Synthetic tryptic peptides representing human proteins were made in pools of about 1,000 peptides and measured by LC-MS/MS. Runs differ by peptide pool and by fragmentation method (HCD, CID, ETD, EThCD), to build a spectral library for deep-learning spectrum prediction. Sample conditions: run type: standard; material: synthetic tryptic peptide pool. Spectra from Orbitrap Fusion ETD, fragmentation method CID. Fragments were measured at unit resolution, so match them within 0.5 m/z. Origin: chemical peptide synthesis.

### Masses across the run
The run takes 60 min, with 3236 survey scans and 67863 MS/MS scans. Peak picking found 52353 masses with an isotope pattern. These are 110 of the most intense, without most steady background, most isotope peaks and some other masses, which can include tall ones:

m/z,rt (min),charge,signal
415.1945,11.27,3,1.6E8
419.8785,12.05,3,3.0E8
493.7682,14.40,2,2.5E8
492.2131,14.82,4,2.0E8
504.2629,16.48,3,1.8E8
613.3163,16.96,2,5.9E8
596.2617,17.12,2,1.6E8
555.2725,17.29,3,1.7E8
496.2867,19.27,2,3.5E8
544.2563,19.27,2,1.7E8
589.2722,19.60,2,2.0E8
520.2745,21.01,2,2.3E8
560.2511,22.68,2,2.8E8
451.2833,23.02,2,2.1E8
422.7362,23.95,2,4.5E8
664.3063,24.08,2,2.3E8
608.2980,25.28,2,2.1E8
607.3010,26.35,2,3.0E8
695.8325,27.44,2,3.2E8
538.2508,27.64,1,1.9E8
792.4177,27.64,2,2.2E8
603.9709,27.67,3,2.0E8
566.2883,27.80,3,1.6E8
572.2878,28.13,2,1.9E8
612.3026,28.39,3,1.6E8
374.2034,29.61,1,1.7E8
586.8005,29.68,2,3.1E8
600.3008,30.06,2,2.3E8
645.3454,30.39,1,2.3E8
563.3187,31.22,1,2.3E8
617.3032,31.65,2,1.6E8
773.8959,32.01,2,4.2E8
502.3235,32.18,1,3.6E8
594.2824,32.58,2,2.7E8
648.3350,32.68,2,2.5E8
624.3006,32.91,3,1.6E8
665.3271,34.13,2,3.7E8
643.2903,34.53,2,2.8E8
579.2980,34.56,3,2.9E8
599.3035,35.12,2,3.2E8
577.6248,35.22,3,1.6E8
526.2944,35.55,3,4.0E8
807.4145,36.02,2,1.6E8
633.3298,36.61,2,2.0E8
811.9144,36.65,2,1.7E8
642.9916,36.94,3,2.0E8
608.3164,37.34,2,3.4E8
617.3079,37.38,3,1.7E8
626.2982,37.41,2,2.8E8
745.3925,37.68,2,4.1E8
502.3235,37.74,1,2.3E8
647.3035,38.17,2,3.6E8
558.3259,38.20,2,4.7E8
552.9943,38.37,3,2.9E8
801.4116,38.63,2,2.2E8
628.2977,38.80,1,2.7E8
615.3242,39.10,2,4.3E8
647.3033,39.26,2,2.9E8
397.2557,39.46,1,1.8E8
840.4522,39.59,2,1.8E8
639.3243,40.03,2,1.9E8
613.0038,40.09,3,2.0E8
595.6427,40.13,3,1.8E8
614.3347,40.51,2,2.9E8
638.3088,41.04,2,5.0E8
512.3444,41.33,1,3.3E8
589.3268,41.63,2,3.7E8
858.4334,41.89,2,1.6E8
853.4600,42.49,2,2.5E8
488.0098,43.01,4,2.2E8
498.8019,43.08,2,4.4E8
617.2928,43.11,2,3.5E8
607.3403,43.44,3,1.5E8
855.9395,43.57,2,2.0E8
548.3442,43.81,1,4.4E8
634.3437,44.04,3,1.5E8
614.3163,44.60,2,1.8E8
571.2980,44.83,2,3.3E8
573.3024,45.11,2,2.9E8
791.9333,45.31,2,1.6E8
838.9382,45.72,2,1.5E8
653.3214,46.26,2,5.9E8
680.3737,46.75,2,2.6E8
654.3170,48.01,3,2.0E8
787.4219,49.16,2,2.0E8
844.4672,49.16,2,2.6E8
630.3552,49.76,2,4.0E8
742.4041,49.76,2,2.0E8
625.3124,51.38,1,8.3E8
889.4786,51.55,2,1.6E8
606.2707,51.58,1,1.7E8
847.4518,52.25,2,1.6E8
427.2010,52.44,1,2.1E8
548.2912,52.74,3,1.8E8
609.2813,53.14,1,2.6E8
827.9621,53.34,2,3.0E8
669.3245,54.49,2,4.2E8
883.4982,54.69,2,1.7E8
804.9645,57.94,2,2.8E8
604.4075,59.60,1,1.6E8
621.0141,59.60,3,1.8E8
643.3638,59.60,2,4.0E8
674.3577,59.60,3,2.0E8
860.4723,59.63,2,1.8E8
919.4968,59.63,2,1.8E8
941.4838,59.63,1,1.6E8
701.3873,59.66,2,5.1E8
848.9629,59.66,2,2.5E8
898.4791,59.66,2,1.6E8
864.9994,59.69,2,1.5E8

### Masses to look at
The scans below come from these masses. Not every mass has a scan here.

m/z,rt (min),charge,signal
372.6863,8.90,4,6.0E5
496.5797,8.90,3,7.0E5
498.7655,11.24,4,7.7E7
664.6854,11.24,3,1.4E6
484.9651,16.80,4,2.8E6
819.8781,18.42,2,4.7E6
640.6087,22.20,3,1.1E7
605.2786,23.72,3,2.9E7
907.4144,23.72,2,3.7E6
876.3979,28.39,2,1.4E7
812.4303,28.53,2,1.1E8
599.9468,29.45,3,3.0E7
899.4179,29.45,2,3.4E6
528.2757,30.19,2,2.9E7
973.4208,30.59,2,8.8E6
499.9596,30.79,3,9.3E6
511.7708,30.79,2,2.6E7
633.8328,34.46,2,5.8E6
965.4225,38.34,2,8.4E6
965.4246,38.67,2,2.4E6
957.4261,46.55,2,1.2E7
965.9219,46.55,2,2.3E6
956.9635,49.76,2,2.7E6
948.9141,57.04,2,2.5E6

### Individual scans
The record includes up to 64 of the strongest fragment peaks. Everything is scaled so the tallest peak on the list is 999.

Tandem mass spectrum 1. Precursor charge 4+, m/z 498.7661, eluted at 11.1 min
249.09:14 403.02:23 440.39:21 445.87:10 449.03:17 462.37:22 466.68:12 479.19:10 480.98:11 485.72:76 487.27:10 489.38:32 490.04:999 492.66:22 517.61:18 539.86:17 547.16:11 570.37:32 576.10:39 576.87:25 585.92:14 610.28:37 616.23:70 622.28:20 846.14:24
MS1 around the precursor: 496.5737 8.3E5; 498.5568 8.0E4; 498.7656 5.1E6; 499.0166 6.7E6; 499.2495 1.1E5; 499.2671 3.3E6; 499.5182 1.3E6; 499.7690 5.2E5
Suggested sequence: EHSIVQKHHQEEIIHK [fairly high]
Identified fragments:
- y14+++, 576.10
- y5-NH3, 622.28
- b14-H2O++, 846.14

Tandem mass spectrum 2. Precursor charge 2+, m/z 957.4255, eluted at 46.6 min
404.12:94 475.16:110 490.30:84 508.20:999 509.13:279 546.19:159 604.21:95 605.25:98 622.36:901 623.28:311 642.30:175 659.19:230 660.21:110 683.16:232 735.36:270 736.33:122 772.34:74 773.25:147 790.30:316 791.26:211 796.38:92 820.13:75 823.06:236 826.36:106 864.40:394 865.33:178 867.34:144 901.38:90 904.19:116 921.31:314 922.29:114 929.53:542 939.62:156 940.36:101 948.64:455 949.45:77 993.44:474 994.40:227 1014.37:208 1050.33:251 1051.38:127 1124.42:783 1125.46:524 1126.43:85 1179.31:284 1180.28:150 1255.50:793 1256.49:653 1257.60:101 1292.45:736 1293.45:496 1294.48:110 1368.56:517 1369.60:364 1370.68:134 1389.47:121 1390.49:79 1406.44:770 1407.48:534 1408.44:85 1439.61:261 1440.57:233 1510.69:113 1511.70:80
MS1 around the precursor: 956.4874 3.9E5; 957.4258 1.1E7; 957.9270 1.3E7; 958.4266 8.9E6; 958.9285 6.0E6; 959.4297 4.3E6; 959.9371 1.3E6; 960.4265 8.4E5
Suggested sequence: C(cam)DQAALMMEELNPYTK [high]
Identified fragments:
- b3, 404.12
- b4, 475.16
- y4, 508.20
- y4 isotope, 509.13
- b5, 546.19
- y5-H2O, 604.21
- y5-NH3, 605.25
- y5, 622.36
- y5 isotope, 623.28
- b6-NH3, 642.30
- b6, 659.19
- b6 isotope, 660.21
- y6, 735.36
- y6 isotope, 736.33
- b7-H2O, 772.34
- b7-NH3, 773.25
- b7, 790.30
- y14++, 820.13
- y7, 864.40
- y7 isotope, 865.33
- b8-NH3, 904.19
- b8, 921.31
- b8 isotope, 922.29
- prec-H2O++, 948.64
- y8, 993.44
- y8 isotope, 994.40
- b9, 1050.33
- b9 isotope, 1051.38
- y9, 1124.42
- y9 isotope, 1125.46
- b10, 1179.31
- b10 isotope, 1180.28
- y10, 1255.50
- y10 isotope, 1256.49
- b11, 1292.45
- b11 isotope, 1293.45
- y11, 1368.56
- y11 isotope, 1369.60
- b12-NH3, 1389.47
- b12-NH3 isotope, 1390.49
- b12, 1406.44
- b12 isotope, 1407.48
- y12, 1439.61
- y12 isotope, 1440.57
- y13, 1510.69
- y13 isotope, 1511.70

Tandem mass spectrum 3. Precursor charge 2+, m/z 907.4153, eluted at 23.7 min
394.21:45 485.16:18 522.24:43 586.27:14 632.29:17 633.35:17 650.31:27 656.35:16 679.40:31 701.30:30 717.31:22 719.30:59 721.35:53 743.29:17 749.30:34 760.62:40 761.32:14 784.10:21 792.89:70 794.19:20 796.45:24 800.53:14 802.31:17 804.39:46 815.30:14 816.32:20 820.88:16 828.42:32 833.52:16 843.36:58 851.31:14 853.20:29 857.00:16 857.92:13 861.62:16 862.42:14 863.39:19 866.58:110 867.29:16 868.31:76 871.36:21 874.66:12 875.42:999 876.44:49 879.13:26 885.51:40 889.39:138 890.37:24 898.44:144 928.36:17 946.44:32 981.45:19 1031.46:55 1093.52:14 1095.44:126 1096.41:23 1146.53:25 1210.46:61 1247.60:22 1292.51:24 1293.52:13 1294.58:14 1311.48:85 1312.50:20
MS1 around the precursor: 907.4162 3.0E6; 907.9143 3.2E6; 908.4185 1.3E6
Suggested sequence: TGASWTDNIM(ox)AQKC(cam)SK [high]
Identified fragments:
- y3, 394.21
- y4, 522.24
- y5, 650.31
- b7-H2O, 701.30
- b7, 719.30
- y6, 721.35
- y12++, 749.30
- y13++, 792.89
- y14++, 828.42
- y7, 868.31
- prec-H2O++, 898.44
- b9, 946.44
- y9, 1095.44
- y9 isotope, 1096.41
- b11-H2O, 1146.53
- y10, 1210.46
- b12, 1292.51
- y11, 1311.48
- y11 isotope, 1312.50

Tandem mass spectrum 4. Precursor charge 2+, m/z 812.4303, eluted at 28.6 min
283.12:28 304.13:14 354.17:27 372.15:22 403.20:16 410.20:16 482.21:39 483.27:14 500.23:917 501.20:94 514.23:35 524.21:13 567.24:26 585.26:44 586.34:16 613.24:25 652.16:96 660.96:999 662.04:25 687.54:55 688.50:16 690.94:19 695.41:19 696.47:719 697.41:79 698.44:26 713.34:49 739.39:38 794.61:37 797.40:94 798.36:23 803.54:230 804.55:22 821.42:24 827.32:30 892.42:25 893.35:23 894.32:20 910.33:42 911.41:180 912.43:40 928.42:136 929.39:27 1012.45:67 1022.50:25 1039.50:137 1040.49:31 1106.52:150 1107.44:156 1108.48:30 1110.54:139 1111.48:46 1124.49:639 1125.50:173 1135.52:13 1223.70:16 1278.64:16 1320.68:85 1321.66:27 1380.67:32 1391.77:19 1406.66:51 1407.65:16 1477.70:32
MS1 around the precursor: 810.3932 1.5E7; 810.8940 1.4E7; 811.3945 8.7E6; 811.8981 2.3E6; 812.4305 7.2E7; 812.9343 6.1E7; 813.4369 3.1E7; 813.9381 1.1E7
Suggested sequence: TMAPIAQNTPVPGQAK [high]
Identified fragments:
- b3, 304.13
- y4, 403.20
- y5-H2O, 482.21
- y5, 500.23
- y5 isotope, 501.20
- b5, 514.23
- b6-H2O, 567.24
- b6, 585.26
- b6 isotope, 586.34
- y13++, 660.96
- y7 or y14++, 696.47
- b7, 713.34
- y8, 797.40
- y8 isotope, 798.36
- prec-H2O++, 803.54
- b8, 827.32
- b9-H2O, 910.33
- y9, 911.41
- y9 isotope, 912.43
- b9, 928.42
- b9 isotope, 929.39
- y10-NH3, 1022.50
- y10, 1039.50
- y10 isotope, 1040.49
- b11-H2O, 1106.52
- b11-NH3, 1107.44
- b11-NH3 isotope, 1108.48
- y11, 1110.54
- y11 isotope, 1111.48
- b11, 1124.49
- b11 isotope, 1125.50
- b13, 1278.64
- y13, 1320.68
- y13 isotope, 1321.66
- b14, 1406.66
- b14 isotope, 1407.65
- b15, 1477.70

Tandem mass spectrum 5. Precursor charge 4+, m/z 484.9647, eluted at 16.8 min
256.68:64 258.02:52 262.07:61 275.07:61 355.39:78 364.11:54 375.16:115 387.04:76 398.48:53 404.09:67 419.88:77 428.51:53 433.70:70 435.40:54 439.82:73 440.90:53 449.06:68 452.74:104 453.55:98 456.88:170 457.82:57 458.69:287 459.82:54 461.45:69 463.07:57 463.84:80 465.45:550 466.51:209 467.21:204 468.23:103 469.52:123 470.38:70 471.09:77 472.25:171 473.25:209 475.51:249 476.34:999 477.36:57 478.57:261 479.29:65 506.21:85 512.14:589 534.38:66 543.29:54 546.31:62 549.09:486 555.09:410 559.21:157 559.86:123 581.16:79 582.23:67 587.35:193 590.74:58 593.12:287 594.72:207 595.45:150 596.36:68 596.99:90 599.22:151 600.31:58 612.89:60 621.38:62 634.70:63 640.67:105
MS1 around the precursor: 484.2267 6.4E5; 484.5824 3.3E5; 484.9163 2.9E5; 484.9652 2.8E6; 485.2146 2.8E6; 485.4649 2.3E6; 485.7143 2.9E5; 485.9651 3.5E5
Suggested sequence: C(cam)NEC(cam)GKAFNEQSHLSR [high]
Identified fragments:
- y2, 262.07
- b2, 275.07
- y3, 375.16
- b3, 404.09
- y4, 512.14
- y14+++, 555.09
- y15+++ or a5, 593.12
- y10++, 594.72
- y5, 599.22
- y5 isotope, 600.31

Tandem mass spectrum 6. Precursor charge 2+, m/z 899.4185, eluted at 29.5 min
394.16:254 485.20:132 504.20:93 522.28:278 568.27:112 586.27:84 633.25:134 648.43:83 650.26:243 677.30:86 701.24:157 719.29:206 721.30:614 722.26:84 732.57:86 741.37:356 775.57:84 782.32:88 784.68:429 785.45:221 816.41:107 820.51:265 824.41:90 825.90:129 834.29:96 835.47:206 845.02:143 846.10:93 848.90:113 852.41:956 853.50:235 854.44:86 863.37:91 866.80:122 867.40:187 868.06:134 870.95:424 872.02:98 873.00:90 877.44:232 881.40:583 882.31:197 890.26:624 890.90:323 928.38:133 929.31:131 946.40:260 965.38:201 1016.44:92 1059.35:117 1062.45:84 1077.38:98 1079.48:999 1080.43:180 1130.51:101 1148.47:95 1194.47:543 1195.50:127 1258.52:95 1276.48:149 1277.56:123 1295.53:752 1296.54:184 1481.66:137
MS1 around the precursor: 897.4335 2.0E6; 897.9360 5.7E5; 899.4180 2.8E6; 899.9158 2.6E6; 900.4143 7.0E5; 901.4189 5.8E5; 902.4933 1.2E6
Relative to scan 3, the neutral mass is about 15.99 Da lighter. The peaks in common include that scan's b7, b9, y3, y4, y5 and y6. Moved by the same mass: scan 3's b12 to 1276.48, y7 to 852.41, y9 to 1079.48, y10 to 1194.47, y11 to 1295.53.
Suggested sequence: TGASWTDNIMAQKC(cam)SK [high]
Identified fragments:
- y3, 394.16
- b5-H2O, 485.20
- y4-H2O, 504.20
- y4, 522.28
- b6-H2O, 586.27
- y5-NH3, 633.25
- y11++, 648.43
- y5, 650.26
- b7-H2O, 701.24
- b7, 719.29
- y6, 721.30
- y6 isotope, 722.26
- y12++, 741.37
- y13++, 784.68
- y14++, 820.51
- y15++, 848.90
- y7, 852.41
- y7 isotope, 853.50
- prec-H2O++, 890.26
- b9-H2O, 928.38
- b9, 946.40
- y8, 965.38
- b10-H2O, 1059.35
- y9-NH3, 1062.45
- b10, 1077.38
- y9, 1079.48
- y9 isotope, 1080.43
- b11-H2O, 1130.51
- b11, 1148.47
- y10, 1194.47
- y10 isotope, 1195.50
- b12-H2O, 1258.52
- b12, 1276.48
- y11, 1295.53
- y11 isotope, 1296.54
- y12, 1481.66

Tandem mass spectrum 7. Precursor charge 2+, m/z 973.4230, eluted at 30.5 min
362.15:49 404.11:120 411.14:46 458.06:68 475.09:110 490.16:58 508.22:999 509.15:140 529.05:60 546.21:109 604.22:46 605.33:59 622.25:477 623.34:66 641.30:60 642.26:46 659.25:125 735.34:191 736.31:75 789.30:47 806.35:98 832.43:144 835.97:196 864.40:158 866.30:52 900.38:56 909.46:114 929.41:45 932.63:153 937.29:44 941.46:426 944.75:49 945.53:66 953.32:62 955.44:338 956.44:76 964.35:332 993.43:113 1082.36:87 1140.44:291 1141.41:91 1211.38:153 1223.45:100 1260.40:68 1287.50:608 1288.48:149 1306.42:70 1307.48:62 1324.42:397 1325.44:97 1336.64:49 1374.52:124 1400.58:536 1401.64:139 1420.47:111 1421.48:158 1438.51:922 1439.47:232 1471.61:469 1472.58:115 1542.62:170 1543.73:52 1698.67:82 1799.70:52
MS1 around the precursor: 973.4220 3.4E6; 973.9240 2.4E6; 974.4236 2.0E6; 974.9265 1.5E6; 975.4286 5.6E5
Compared with scan 2, this peptide measures about 31.99 Da heavier. The peaks in common include scan 2's b4, b5, b6, y4, y5, y6, y7 and y8. Moved by the same mass: that scan's b8 to 953.32, b9 to 1082.36, b10 to 1211.38, b11 to 1324.42, b12 to 1438.51.
Suggested sequence: C(cam)DQAALM(ox)M(ox)EELNPYTK [high]
Identified fragments:
- b3, 404.11
- y3, 411.14
- b4-NH3, 458.06
- b4, 475.09
- y4-H2O, 490.16
- y4, 508.22
- y4 isotope, 509.15
- b5-NH3, 529.05
- b5, 546.21
- y5-H2O, 604.22
- y5-NH3, 605.33
- y5, 622.25
- y5 isotope, 623.34
- b6-H2O, 641.30
- b6, 659.25
- y6, 735.34
- b7-NH3, 789.30
- b7, 806.35
- y14++, 835.97
- y7, 864.40
- b8, 953.32
- prec-H2O++, 964.35
- y8, 993.43
- b9, 1082.36
- y9, 1140.44
- y9 isotope, 1141.41
- b10, 1211.38
- y10, 1287.50
- y10 isotope, 1288.48
- b11-H2O, 1306.42
- b11, 1324.42
- b11 isotope, 1325.44
- y11, 1400.58
- y11 isotope, 1401.64
- b12-H2O, 1420.47
- b12-NH3, 1421.48
- b12, 1438.51
- b12 isotope, 1439.47
- y12, 1471.61
- y12 isotope, 1472.58
- y13, 1542.62
- y13 isotope, 1543.73
- b14, 1698.67
- b15, 1799.70

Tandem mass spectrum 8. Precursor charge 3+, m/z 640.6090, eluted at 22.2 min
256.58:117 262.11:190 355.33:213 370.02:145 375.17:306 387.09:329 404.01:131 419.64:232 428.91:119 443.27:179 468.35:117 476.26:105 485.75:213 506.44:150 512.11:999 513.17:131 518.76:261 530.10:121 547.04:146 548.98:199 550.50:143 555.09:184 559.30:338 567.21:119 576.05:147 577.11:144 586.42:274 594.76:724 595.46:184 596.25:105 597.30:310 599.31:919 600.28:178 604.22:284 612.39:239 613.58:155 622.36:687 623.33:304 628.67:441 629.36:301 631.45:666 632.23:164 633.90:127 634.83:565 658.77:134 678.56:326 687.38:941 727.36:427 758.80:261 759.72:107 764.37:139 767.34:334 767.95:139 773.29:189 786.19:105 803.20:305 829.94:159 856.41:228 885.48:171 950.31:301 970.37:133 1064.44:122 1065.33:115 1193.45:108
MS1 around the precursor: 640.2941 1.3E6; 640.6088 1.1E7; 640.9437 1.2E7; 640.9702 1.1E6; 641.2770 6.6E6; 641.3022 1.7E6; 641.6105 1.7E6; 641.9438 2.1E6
Against scan 5, the neutral mass is about 17.02 Da lighter. Shared peaks include that scan's y2, y3, y5, y10++ and y14+++. Moved by the same mass: that scan's b3 to 387.09.
Suggested sequence: C(cam)N(-nh3)EC(cam)GKAFNEQSHLSR [medium]
Identified fragments:
- y4++, 256.58
- y2, 262.11
- b3-NH3, 370.02
- y3, 375.17
- b3, 387.09
- y7++, 428.91
- y8++, 485.75
- y13+++ or y4, 512.11
- b4-NH3, 530.10
- b4, 547.04
- y14+++, 555.09
- y9++, 559.30
- y10++, 594.76
- b10++, 597.30
- y5, 599.31
- y5 isotope, 600.28
- b5, 604.22
- prec-H2O+++, 634.83
- y11++, 658.77
- y12++, 687.38
- y6, 727.36
- b13-H2O++, 764.37
- y13++, 767.34
- b13++, 773.29
- b7-NH3, 786.19
- b7, 803.20
- b14++, 829.94
- y7, 856.41
- b8, 950.31
- y8, 970.37
- b9, 1064.44
- b10, 1193.45

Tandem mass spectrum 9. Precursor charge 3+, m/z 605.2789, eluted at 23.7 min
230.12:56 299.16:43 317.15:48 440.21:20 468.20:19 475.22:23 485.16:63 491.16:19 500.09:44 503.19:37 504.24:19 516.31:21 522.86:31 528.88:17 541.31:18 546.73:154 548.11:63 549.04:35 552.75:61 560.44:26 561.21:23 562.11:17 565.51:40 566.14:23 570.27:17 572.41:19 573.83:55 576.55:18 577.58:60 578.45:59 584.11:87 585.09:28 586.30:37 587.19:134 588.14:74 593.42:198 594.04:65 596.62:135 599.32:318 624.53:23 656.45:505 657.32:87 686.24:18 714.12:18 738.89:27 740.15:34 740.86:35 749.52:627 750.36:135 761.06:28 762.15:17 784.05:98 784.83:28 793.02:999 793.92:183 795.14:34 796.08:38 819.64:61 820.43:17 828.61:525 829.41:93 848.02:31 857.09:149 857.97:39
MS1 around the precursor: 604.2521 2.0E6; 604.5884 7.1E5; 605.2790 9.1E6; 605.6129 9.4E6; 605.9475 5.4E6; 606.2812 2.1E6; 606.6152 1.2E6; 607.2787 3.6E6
Same neutral mass as scan 3, at another charge and at about the same time. Shared peaks include scan 3's y12++, y13++ and y14++.
Suggested sequence: TGASWTDNIM(ox)AQKC(cam)SK [fairly high]
Identified fragments:
- b3, 230.12
- b4-H2O, 299.16
- b4, 317.15
- b5, 503.19
- b6-H2O, 586.30
- prec-H2O+++, 599.32
- y11++, 656.45
- y12++, 749.52
- y13-H2O++, 784.05
- y13++, 793.02
- y14++, 828.61
- y15++, 857.09

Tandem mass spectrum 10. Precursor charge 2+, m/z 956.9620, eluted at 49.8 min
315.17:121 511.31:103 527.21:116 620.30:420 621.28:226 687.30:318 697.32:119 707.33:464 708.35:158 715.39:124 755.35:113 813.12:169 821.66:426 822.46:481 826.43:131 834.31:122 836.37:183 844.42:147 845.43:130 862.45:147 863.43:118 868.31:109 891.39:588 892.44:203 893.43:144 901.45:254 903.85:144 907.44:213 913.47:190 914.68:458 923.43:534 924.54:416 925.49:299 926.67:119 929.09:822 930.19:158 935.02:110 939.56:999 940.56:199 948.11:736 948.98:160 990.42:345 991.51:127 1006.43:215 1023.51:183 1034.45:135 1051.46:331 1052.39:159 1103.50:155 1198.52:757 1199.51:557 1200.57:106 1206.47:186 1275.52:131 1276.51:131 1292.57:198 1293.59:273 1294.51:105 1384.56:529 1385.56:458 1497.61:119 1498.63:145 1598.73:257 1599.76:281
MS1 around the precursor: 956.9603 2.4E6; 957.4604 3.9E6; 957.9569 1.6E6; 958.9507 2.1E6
Suggested sequence: WQTLWFQSESPFTQK [high]
Identified fragments:
- b2, 315.17
- b4-H2O, 511.31
- y5, 620.30
- y5 isotope, 621.28
- a5, 687.30
- b5-H2O, 697.32
- y6, 707.33
- y6 isotope, 708.35
- b5, 715.39
- a6, 834.31
- y7, 836.37
- b6-H2O, 844.42
- b6, 862.45
- y8, 923.43
- prec-H2O++, 948.11
- b7, 990.42
- b7 isotope, 991.51
- y9-NH3, 1034.45
- y9, 1051.46
- y9 isotope, 1052.39
- y10, 1198.52
- y10 isotope, 1199.51
- b9, 1206.47
- b10-H2O, 1275.52
- b10, 1293.59
- b10 isotope, 1294.51
- y11, 1384.56
- y11 isotope, 1385.56
- y12, 1497.61
- y13, 1598.73
- y13 isotope, 1599.76

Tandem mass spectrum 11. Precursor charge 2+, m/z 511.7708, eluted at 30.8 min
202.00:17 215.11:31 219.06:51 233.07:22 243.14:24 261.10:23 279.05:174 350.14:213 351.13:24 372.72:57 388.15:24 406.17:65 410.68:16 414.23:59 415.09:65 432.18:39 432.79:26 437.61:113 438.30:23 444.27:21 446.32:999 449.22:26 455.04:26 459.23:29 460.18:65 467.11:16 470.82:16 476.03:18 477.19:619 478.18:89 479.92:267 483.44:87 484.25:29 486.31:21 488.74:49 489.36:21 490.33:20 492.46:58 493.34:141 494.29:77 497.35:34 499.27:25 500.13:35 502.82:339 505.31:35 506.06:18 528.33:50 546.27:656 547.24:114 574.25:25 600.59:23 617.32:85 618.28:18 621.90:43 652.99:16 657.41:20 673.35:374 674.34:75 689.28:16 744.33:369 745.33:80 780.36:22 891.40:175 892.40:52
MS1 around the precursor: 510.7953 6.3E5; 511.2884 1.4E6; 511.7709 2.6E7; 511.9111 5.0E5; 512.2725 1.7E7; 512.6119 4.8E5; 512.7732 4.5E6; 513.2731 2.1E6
Suggested sequence: KNYAPVAM(ox)L [high]
Identified fragments:
- a2, 215.11
- b2, 243.14
- y2-H2O, 261.10
- y2, 279.05
- y3, 350.14
- y3 isotope, 351.13
- b3-H2O, 388.15
- b3, 406.17
- b8++, 446.32
- b4-H2O, 459.23
- b4-NH3, 460.18
- b4, 477.19
- b4 isotope, 478.18
- prec-H2O++, 502.82
- y5, 546.27
- y5 isotope, 547.24
- b5, 574.25
- y6, 617.32
- y6 isotope, 618.28
- b6, 673.35
- b6 isotope, 674.34
- b7, 744.33
- b7 isotope, 745.33
- y7, 780.36
- b8, 891.40
- b8 isotope, 892.40

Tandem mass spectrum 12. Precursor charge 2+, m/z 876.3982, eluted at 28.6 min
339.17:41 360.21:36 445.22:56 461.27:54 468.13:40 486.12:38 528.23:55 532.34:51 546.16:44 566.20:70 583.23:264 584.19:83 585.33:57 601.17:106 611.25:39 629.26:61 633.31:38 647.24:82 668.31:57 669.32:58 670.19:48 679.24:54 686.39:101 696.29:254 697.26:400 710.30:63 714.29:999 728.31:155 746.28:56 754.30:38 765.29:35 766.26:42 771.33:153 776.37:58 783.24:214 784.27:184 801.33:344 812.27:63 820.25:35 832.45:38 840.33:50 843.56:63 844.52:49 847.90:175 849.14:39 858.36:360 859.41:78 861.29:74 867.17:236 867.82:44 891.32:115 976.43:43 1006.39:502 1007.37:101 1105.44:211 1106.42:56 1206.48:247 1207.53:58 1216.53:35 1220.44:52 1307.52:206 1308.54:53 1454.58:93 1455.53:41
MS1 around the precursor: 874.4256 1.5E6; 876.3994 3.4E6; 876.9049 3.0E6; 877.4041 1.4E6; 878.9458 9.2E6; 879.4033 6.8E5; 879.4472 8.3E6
Suggested sequence: PAEFTTVDDEDATVNK [fairly high]
Identified fragments:
- y3, 360.21
- b4, 445.22
- y4, 461.27
- b5-H2O, 528.23
- y5, 532.34
- b5, 546.16
- b6 or y6, 647.24
- b7-H2O, 728.31
- b7, 746.28
- y7, 776.37
- y14-H2O++, 783.24
- b8, 861.29
- prec-H2O++, 867.17
- y8, 891.32
- b9, 976.43
- y9, 1006.39
- y9 isotope, 1007.37
- y10 or b10, 1105.44
- y11, 1206.48
- y11 isotope, 1207.53
- b11, 1220.44
- y12, 1307.52
- y12 isotope, 1308.54
- y13, 1454.58
- y13 isotope, 1455.53

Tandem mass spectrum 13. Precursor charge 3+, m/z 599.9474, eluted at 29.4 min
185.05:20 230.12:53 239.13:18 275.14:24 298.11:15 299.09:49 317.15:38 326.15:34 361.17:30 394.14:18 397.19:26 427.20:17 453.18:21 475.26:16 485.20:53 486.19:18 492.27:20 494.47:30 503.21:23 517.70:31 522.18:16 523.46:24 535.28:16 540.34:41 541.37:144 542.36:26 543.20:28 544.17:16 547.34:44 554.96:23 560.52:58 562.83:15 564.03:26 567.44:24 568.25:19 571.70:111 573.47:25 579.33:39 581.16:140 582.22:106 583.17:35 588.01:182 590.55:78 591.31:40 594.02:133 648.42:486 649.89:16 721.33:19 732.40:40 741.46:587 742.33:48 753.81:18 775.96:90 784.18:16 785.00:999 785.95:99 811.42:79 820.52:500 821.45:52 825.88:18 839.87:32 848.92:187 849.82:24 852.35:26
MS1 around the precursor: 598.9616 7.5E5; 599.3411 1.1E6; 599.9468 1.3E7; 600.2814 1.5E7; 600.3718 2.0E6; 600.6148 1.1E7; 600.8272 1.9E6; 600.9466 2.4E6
Same neutral mass as scan 6, at another charge and at about the same time. The peaks in common include that scan's y7, y11++, y12++, y13++, y14++ and y15++.
Suggested sequence: TGASWTDNIMAQKC(cam)SK [high]
Identified fragments:
- b3, 230.12
- b4-H2O, 299.09
- b4, 317.15
- b5-H2O, 485.20
- b5-H2O isotope, 486.19
- b5, 503.21
- y9++, 540.34
- y14-H2O+++, 541.37
- prec-H2O+++, 594.02
- y11++, 648.42
- y12++, 741.46
- y13-H2O++, 775.96
- y13++, 785.00
- y14++, 820.52
- y15++, 848.92
- y7, 852.35

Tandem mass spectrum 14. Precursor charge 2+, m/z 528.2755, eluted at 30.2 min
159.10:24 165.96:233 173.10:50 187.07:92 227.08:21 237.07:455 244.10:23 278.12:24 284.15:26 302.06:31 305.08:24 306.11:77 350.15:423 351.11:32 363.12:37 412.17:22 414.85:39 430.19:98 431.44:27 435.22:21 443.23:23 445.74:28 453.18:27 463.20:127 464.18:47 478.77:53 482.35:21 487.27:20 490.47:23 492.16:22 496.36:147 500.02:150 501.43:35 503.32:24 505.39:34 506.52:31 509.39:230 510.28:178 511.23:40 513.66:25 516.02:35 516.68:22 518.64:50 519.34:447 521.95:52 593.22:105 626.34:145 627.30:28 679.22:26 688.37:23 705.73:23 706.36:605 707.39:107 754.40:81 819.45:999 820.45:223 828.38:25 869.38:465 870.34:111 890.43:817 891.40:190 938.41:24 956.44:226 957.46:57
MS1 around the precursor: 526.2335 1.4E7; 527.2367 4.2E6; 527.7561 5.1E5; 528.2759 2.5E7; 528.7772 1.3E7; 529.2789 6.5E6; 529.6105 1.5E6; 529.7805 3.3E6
Suggested sequence: VSDKYLLAM(ox) [high]
Identified fragments:
- a2, 159.10
- y1, 165.96
- b2, 187.07
- y2, 237.07
- b3-H2O, 284.15
- b3, 302.06
- y3, 350.15
- y3 isotope, 351.11
- b4-H2O, 412.17
- b4, 430.19
- y7++, 435.22
- y4, 463.20
- y4 isotope, 464.18
- y8++, 478.77
- prec-H2O++, 519.34
- b5, 593.22
- y5, 626.34
- y5 isotope, 627.30
- b6-H2O, 688.37
- b6, 706.36
- b6 isotope, 707.39
- y6, 754.40
- b7, 819.45
- b7 isotope, 820.45
- y7, 869.38
- y7 isotope, 870.34
- b8, 890.43
- b8 isotope, 891.40
- y8-H2O, 938.41
- y8, 956.44
- y8 isotope, 957.46

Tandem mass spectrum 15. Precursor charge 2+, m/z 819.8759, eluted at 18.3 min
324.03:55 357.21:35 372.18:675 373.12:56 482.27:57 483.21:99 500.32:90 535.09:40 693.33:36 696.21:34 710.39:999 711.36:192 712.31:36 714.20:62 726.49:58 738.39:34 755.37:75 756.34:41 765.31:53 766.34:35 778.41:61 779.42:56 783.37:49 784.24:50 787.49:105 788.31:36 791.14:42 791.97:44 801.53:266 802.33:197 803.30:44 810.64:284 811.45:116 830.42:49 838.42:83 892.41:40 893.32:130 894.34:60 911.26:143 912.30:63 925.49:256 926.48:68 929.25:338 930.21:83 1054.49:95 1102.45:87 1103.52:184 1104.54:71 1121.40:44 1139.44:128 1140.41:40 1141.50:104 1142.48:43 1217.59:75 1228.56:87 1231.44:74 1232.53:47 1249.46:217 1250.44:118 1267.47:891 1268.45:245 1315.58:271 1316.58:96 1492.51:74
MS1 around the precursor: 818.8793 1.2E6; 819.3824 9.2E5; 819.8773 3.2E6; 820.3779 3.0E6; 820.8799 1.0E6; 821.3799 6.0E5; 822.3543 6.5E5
Suggested sequence: YC(cam)SSSESQPLQPQK [high]
Identified fragments:
- b2, 324.03
- y3, 372.18
- y3 isotope, 373.12
- y4-H2O, 482.27
- y4-NH3, 483.21
- y4, 500.32
- y6-NH3, 693.33
- b6-H2O, 696.21
- y6, 710.39
- y6 isotope, 711.36
- b6, 714.20
- y13++, 738.39
- b7-H2O, 783.37
- b7-NH3, 784.24
- prec-H2O++, 810.64
- y7, 838.42
- b8-H2O, 911.26
- y8, 925.49
- y8 isotope, 926.48
- b8, 929.25
- b8 isotope, 930.21
- y9, 1054.49
- b10-H2O, 1121.40
- b10, 1139.44
- b10 isotope, 1140.41
- y10, 1141.50
- y10 isotope, 1142.48
- y11, 1228.56
- b11-H2O, 1249.46
- b11, 1267.47
- b11 isotope, 1268.45
- y12, 1315.58
- y12 isotope, 1316.58
- b13, 1492.51

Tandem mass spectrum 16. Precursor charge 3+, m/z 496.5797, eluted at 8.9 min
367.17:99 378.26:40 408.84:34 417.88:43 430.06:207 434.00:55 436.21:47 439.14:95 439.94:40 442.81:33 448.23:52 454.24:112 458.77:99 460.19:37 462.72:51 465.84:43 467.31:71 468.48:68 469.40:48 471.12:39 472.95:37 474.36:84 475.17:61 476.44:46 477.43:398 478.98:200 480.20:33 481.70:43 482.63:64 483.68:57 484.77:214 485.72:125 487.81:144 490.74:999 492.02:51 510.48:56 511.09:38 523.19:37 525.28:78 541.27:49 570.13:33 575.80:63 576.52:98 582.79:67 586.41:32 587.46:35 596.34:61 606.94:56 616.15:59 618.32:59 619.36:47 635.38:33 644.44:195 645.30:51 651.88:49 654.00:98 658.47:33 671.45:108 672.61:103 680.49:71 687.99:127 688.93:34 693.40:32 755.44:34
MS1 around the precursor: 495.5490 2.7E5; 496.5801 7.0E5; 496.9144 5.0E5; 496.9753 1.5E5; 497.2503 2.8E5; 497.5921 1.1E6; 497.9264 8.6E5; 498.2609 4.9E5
Suggested sequence: LSHHEETLQHEK [high]
Identified fragments:
- b6++, 367.17
- y10+++, 430.06
- b8++, 474.36
- prec-H2O+++, 490.74
- y4, 541.27
- y10++, 644.44
- b11++, 671.45
- y11++, 687.99
- y6, 755.44

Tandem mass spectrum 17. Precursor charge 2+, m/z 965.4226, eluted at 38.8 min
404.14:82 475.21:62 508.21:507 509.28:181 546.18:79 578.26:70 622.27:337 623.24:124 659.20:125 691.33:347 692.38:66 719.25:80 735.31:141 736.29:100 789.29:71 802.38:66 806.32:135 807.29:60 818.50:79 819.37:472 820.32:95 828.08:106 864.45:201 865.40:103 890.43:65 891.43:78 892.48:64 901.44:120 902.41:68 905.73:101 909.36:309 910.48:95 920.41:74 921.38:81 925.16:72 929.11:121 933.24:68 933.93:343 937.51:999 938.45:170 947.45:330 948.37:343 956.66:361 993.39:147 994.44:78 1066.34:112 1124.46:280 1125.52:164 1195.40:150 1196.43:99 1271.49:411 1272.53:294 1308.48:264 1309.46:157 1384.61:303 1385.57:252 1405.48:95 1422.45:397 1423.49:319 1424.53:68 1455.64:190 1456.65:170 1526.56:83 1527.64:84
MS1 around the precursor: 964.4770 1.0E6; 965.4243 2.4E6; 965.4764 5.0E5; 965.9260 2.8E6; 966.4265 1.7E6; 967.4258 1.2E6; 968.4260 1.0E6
Relative to scan 7, this peptide measures about 16.00 Da lighter. Recurring here: scan 7's b5, b6, b7, y4, y5, y6, y7 and y8. Moved by the same mass: that scan's b8 to 937.51, b9 to 1066.34, b10 to 1195.40, b11 to 1308.48, b12 to 1422.45.
Suggested sequence: C(cam)DQAALM(ox)MEELNPYTK [high]
Identified fragments:
- b3, 404.14
- b4, 475.21
- y4, 508.21
- y4 isotope, 509.28
- b5, 546.18
- y5, 622.27
- y5 isotope, 623.24
- b6, 659.20
- y12-H2O++, 719.25
- y6, 735.31
- b7-NH3, 789.29
- b7, 806.32
- b7 isotope, 807.29
- y14++, 828.08
- y7, 864.45
- y7 isotope, 865.40
- b8-NH3, 920.41
- b8, 937.51
- b8 isotope, 938.45
- prec-H2O++, 956.66
- y8, 993.39
- y8 isotope, 994.44
- b9, 1066.34
- y9, 1124.46
- y9 isotope, 1125.52
- b10, 1195.40
- b10 isotope, 1196.43
- y10, 1271.49
- y10 isotope, 1272.53
- b11, 1308.48
- b11 isotope, 1309.46
- y11, 1384.61
- y11 isotope, 1385.57
- b12-NH3, 1405.48
- b12, 1422.45
- b12 isotope, 1423.49
- y12, 1455.64
- y12 isotope, 1456.65
- y13, 1526.56
- y13 isotope, 1527.64

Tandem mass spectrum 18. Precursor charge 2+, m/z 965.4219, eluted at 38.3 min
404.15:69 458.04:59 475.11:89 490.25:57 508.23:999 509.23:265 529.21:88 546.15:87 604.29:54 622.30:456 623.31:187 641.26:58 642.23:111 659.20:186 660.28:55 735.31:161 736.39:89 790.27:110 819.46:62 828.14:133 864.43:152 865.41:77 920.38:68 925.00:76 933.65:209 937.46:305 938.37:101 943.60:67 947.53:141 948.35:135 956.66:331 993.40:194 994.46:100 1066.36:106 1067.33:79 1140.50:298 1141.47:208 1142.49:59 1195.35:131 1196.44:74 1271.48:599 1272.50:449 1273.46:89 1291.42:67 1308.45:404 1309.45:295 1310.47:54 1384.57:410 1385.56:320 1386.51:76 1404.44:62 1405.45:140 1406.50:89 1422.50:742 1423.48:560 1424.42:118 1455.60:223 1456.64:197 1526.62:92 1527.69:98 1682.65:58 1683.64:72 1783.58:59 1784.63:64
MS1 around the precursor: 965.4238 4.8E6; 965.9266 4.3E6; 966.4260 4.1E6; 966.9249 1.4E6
The same precursor as scan 17 and at about the same time. A modification may sit on another residue here, which would move the fragments between the two sites. The peaks in common include that scan's y6, y7, y8, y10, y11, y12, y13 and y14++.
Suggested sequence: C(cam)DQAALMM(ox)EELNPYTK [high]
Identified fragments:
- b3, 404.15
- b4-NH3, 458.04
- b4, 475.11
- y4-H2O, 490.25
- y4, 508.23
- y4 isotope, 509.23
- b5-NH3, 529.21
- b5, 546.15
- y5-H2O, 604.29
- y5, 622.30
- y5 isotope, 623.31
- b6-H2O, 641.26
- b6-NH3, 642.23
- b6, 659.20
- b6 isotope, 660.28
- y6, 735.31
- y6 isotope, 736.39
- b7, 790.27
- y14++, 828.14
- y7, 864.43
- y7 isotope, 865.41
- b8-NH3, 920.38
- b8, 937.46
- b8 isotope, 938.37
- prec-H2O++, 956.66
- y8, 993.40
- y8 isotope, 994.46
- b9, 1066.36
- b9 isotope, 1067.33
- y9, 1140.50
- y9 isotope, 1141.47
- b10, 1195.35
- b10 isotope, 1196.44
- y10, 1271.48
- y10 isotope, 1272.50
- b11-NH3, 1291.42
- b11, 1308.45
- b11 isotope, 1309.45
- y11, 1384.57
- y11 isotope, 1385.56
- b12-H2O, 1404.44
- b12-NH3, 1405.45
- b12-NH3 isotope, 1406.50
- b12, 1422.50
- b12 isotope, 1423.48
- y12, 1455.60
- y12 isotope, 1456.64
- y13, 1526.62
- y13 isotope, 1527.69
- b14, 1682.65
- b14 isotope, 1683.64
- b15, 1783.58
- b15 isotope, 1784.63

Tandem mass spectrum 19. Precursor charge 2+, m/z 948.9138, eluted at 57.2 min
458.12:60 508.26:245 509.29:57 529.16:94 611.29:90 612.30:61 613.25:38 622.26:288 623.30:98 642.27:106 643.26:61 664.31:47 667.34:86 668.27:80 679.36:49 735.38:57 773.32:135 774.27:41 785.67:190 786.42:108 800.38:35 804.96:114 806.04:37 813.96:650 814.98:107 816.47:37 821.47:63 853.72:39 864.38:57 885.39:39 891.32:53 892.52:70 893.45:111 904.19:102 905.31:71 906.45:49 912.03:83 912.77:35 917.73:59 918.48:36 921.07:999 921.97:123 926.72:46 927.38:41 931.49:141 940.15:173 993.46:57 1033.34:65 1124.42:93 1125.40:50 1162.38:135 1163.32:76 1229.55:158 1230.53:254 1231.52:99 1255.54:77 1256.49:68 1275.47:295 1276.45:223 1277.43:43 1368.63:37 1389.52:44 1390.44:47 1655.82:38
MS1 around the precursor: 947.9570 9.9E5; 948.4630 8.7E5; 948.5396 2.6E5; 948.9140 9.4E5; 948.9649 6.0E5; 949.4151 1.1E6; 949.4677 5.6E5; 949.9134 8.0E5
Against scan 2, the neutral mass is about 17.02 Da lighter. Recurring here: scan 2's y4, y5, y6, y7, y8, y9, y10 and y11. Shifted by that mass: that scan's b4 to 458.12, b5 to 529.16, b6 to 642.27, b7 to 773.32, b8 to 904.19.
Suggested sequence: C(pyrocam)DQAALMMEELNPYTK [medium]
Identified fragments:
- b4, 458.12
- y4, 508.26
- y4 isotope, 509.29
- b5, 529.16
- y5, 622.26
- y5 isotope, 623.30
- b6, 642.27
- y6, 735.38
- b7, 773.32
- b7 isotope, 774.27
- y7, 864.38
- b8, 904.19
- b8 isotope, 905.31
- prec-H2O++, 940.15
- y8, 993.46
- b9, 1033.34
- y9, 1124.42
- y9 isotope, 1125.40
- b10, 1162.38
- b10 isotope, 1163.32
- y10, 1255.54
- y10 isotope, 1256.49
- b11, 1275.47
- b11 isotope, 1276.45
- y11, 1368.63
- b12, 1389.52
- b12 isotope, 1390.44

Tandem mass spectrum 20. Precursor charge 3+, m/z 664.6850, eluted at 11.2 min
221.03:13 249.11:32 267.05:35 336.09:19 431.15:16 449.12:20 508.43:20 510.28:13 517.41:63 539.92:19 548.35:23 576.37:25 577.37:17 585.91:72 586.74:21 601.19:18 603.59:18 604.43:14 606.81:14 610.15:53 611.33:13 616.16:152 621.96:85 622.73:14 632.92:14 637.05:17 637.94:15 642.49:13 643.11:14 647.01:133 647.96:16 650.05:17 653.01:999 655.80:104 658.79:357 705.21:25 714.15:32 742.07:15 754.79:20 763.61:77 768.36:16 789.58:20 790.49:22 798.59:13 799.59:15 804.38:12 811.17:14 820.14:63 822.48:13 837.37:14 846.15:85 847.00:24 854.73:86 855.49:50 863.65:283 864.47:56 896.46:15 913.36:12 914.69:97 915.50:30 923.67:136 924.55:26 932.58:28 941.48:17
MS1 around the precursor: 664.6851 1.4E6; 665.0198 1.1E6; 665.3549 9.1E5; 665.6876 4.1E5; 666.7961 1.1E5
Suggested sequence: EHSIVQKHHQEEIIHK [high]
Identified fragments:
- b2-H2O, 249.11
- y8++, 517.41
- b5-H2O, 548.35
- y9++, 585.91
- y15+++, 621.96
- prec-H2O+++, 658.79
- y11++, 714.15
- y12++, 763.61
- b13-H2O++, 789.58
- y13++, 820.14
- b14-H2O++, 846.15
- y14-H2O++ or b14++, 854.73
- y14++, 863.65
- b15-H2O++, 914.69
- b15++, 923.67

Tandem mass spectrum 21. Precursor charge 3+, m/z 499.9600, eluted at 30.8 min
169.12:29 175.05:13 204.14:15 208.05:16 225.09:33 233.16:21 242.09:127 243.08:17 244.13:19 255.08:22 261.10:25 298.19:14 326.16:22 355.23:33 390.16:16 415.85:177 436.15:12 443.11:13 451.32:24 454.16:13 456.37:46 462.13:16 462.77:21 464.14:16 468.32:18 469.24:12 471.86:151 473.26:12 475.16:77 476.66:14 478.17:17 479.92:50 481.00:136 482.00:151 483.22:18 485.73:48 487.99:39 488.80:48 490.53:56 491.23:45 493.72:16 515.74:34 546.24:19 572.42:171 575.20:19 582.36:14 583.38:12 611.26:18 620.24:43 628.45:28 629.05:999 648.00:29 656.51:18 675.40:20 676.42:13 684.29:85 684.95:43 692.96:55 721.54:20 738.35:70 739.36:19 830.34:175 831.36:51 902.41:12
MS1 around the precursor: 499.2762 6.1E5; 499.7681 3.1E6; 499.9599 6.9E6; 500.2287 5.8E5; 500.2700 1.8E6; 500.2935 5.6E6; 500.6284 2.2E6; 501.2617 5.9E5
Suggested sequence: LQLIKVQEGVGEGK [high]
Identified fragments:
- b2-NH3, 225.09
- b2, 242.09
- b3, 355.23
- b4-NH3, 451.32
- y10++, 515.74
- y11++, 572.42
- y12++, 629.05
- b12++, 648.00
- y13-NH3++ or y13-H2O++, 684.29
- y13++, 692.96

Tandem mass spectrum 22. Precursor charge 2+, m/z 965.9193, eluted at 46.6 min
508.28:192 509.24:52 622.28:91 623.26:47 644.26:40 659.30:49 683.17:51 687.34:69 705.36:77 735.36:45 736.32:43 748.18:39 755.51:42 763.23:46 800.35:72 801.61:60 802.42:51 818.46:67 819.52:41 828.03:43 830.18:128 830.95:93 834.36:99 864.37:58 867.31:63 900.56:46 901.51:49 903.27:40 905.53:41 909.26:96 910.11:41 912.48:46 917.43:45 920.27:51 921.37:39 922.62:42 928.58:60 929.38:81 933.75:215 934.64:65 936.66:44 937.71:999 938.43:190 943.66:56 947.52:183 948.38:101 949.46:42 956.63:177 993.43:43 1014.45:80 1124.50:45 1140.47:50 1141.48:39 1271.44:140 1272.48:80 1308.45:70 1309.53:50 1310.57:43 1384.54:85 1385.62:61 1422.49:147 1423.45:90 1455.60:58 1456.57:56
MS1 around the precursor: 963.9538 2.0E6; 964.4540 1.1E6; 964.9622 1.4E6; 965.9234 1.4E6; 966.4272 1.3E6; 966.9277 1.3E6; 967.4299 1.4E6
Suggested sequence: C(cam)DQAALMM(ox)EELNPYTK picked at isotope +1 [medium] / C(cam)DQ(deam)AALMM(ox)EELNPYTK [very low]
Identified fragments under the best match:
- y4, 508.28
- y4 isotope, 509.24
- y5, 622.28
- y5 isotope, 623.26
- b6, 659.30
- y6, 735.36
- y7, 864.37
- a8, 909.26
- b8-NH3, 920.27
- prec-H2O++, 956.63
- y8, 993.43
- y9, 1140.47
- y9 isotope, 1141.48
- y10, 1271.44
- y10 isotope, 1272.48
- b11, 1308.45
- b11 isotope, 1309.53
- y11, 1384.54
- y11 isotope, 1385.62
- b12, 1422.49
- b12 isotope, 1423.45
- y12, 1455.60
- y12 isotope, 1456.57

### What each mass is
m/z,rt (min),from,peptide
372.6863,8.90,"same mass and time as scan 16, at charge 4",LSHHEETLQHEK
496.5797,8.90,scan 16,LSHHEETLQHEK
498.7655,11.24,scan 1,EHSIVQKHHQEEIIHK
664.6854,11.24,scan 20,EHSIVQKHHQEEIIHK
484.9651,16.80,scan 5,C(cam)NEC(cam)GKAFNEQSHLSR
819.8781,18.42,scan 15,YC(cam)SSSESQPLQPQK
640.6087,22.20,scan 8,C(cam)N(-nh3)EC(cam)GKAFNEQSHLSR (uncertain)
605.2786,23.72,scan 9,TGASWTDNIM(ox)AQKC(cam)SK
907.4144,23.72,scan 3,TGASWTDNIM(ox)AQKC(cam)SK
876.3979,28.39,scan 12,PAEFTTVDDEDATVNK
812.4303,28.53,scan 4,TMAPIAQNTPVPGQAK
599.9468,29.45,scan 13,TGASWTDNIMAQKC(cam)SK
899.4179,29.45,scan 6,TGASWTDNIMAQKC(cam)SK
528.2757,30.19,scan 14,VSDKYLLAM(ox)
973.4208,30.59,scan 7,C(cam)DQAALM(ox)M(ox)EELNPYTK
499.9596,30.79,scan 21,LQLIKVQEGVGEGK
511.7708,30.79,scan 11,KNYAPVAM(ox)L
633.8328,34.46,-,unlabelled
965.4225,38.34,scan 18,C(cam)DQAALMM(ox)EELNPYTK
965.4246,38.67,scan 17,C(cam)DQAALM(ox)MEELNPYTK
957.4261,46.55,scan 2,C(cam)DQAALMMEELNPYTK
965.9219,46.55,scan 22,C(cam)DQAALMM(ox)EELNPYTK picked at isotope +1 (modification uncertain)
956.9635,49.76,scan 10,WQTLWFQSESPFTQK
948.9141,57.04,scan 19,C(pyrocam)DQAALMMEELNPYTK (uncertain)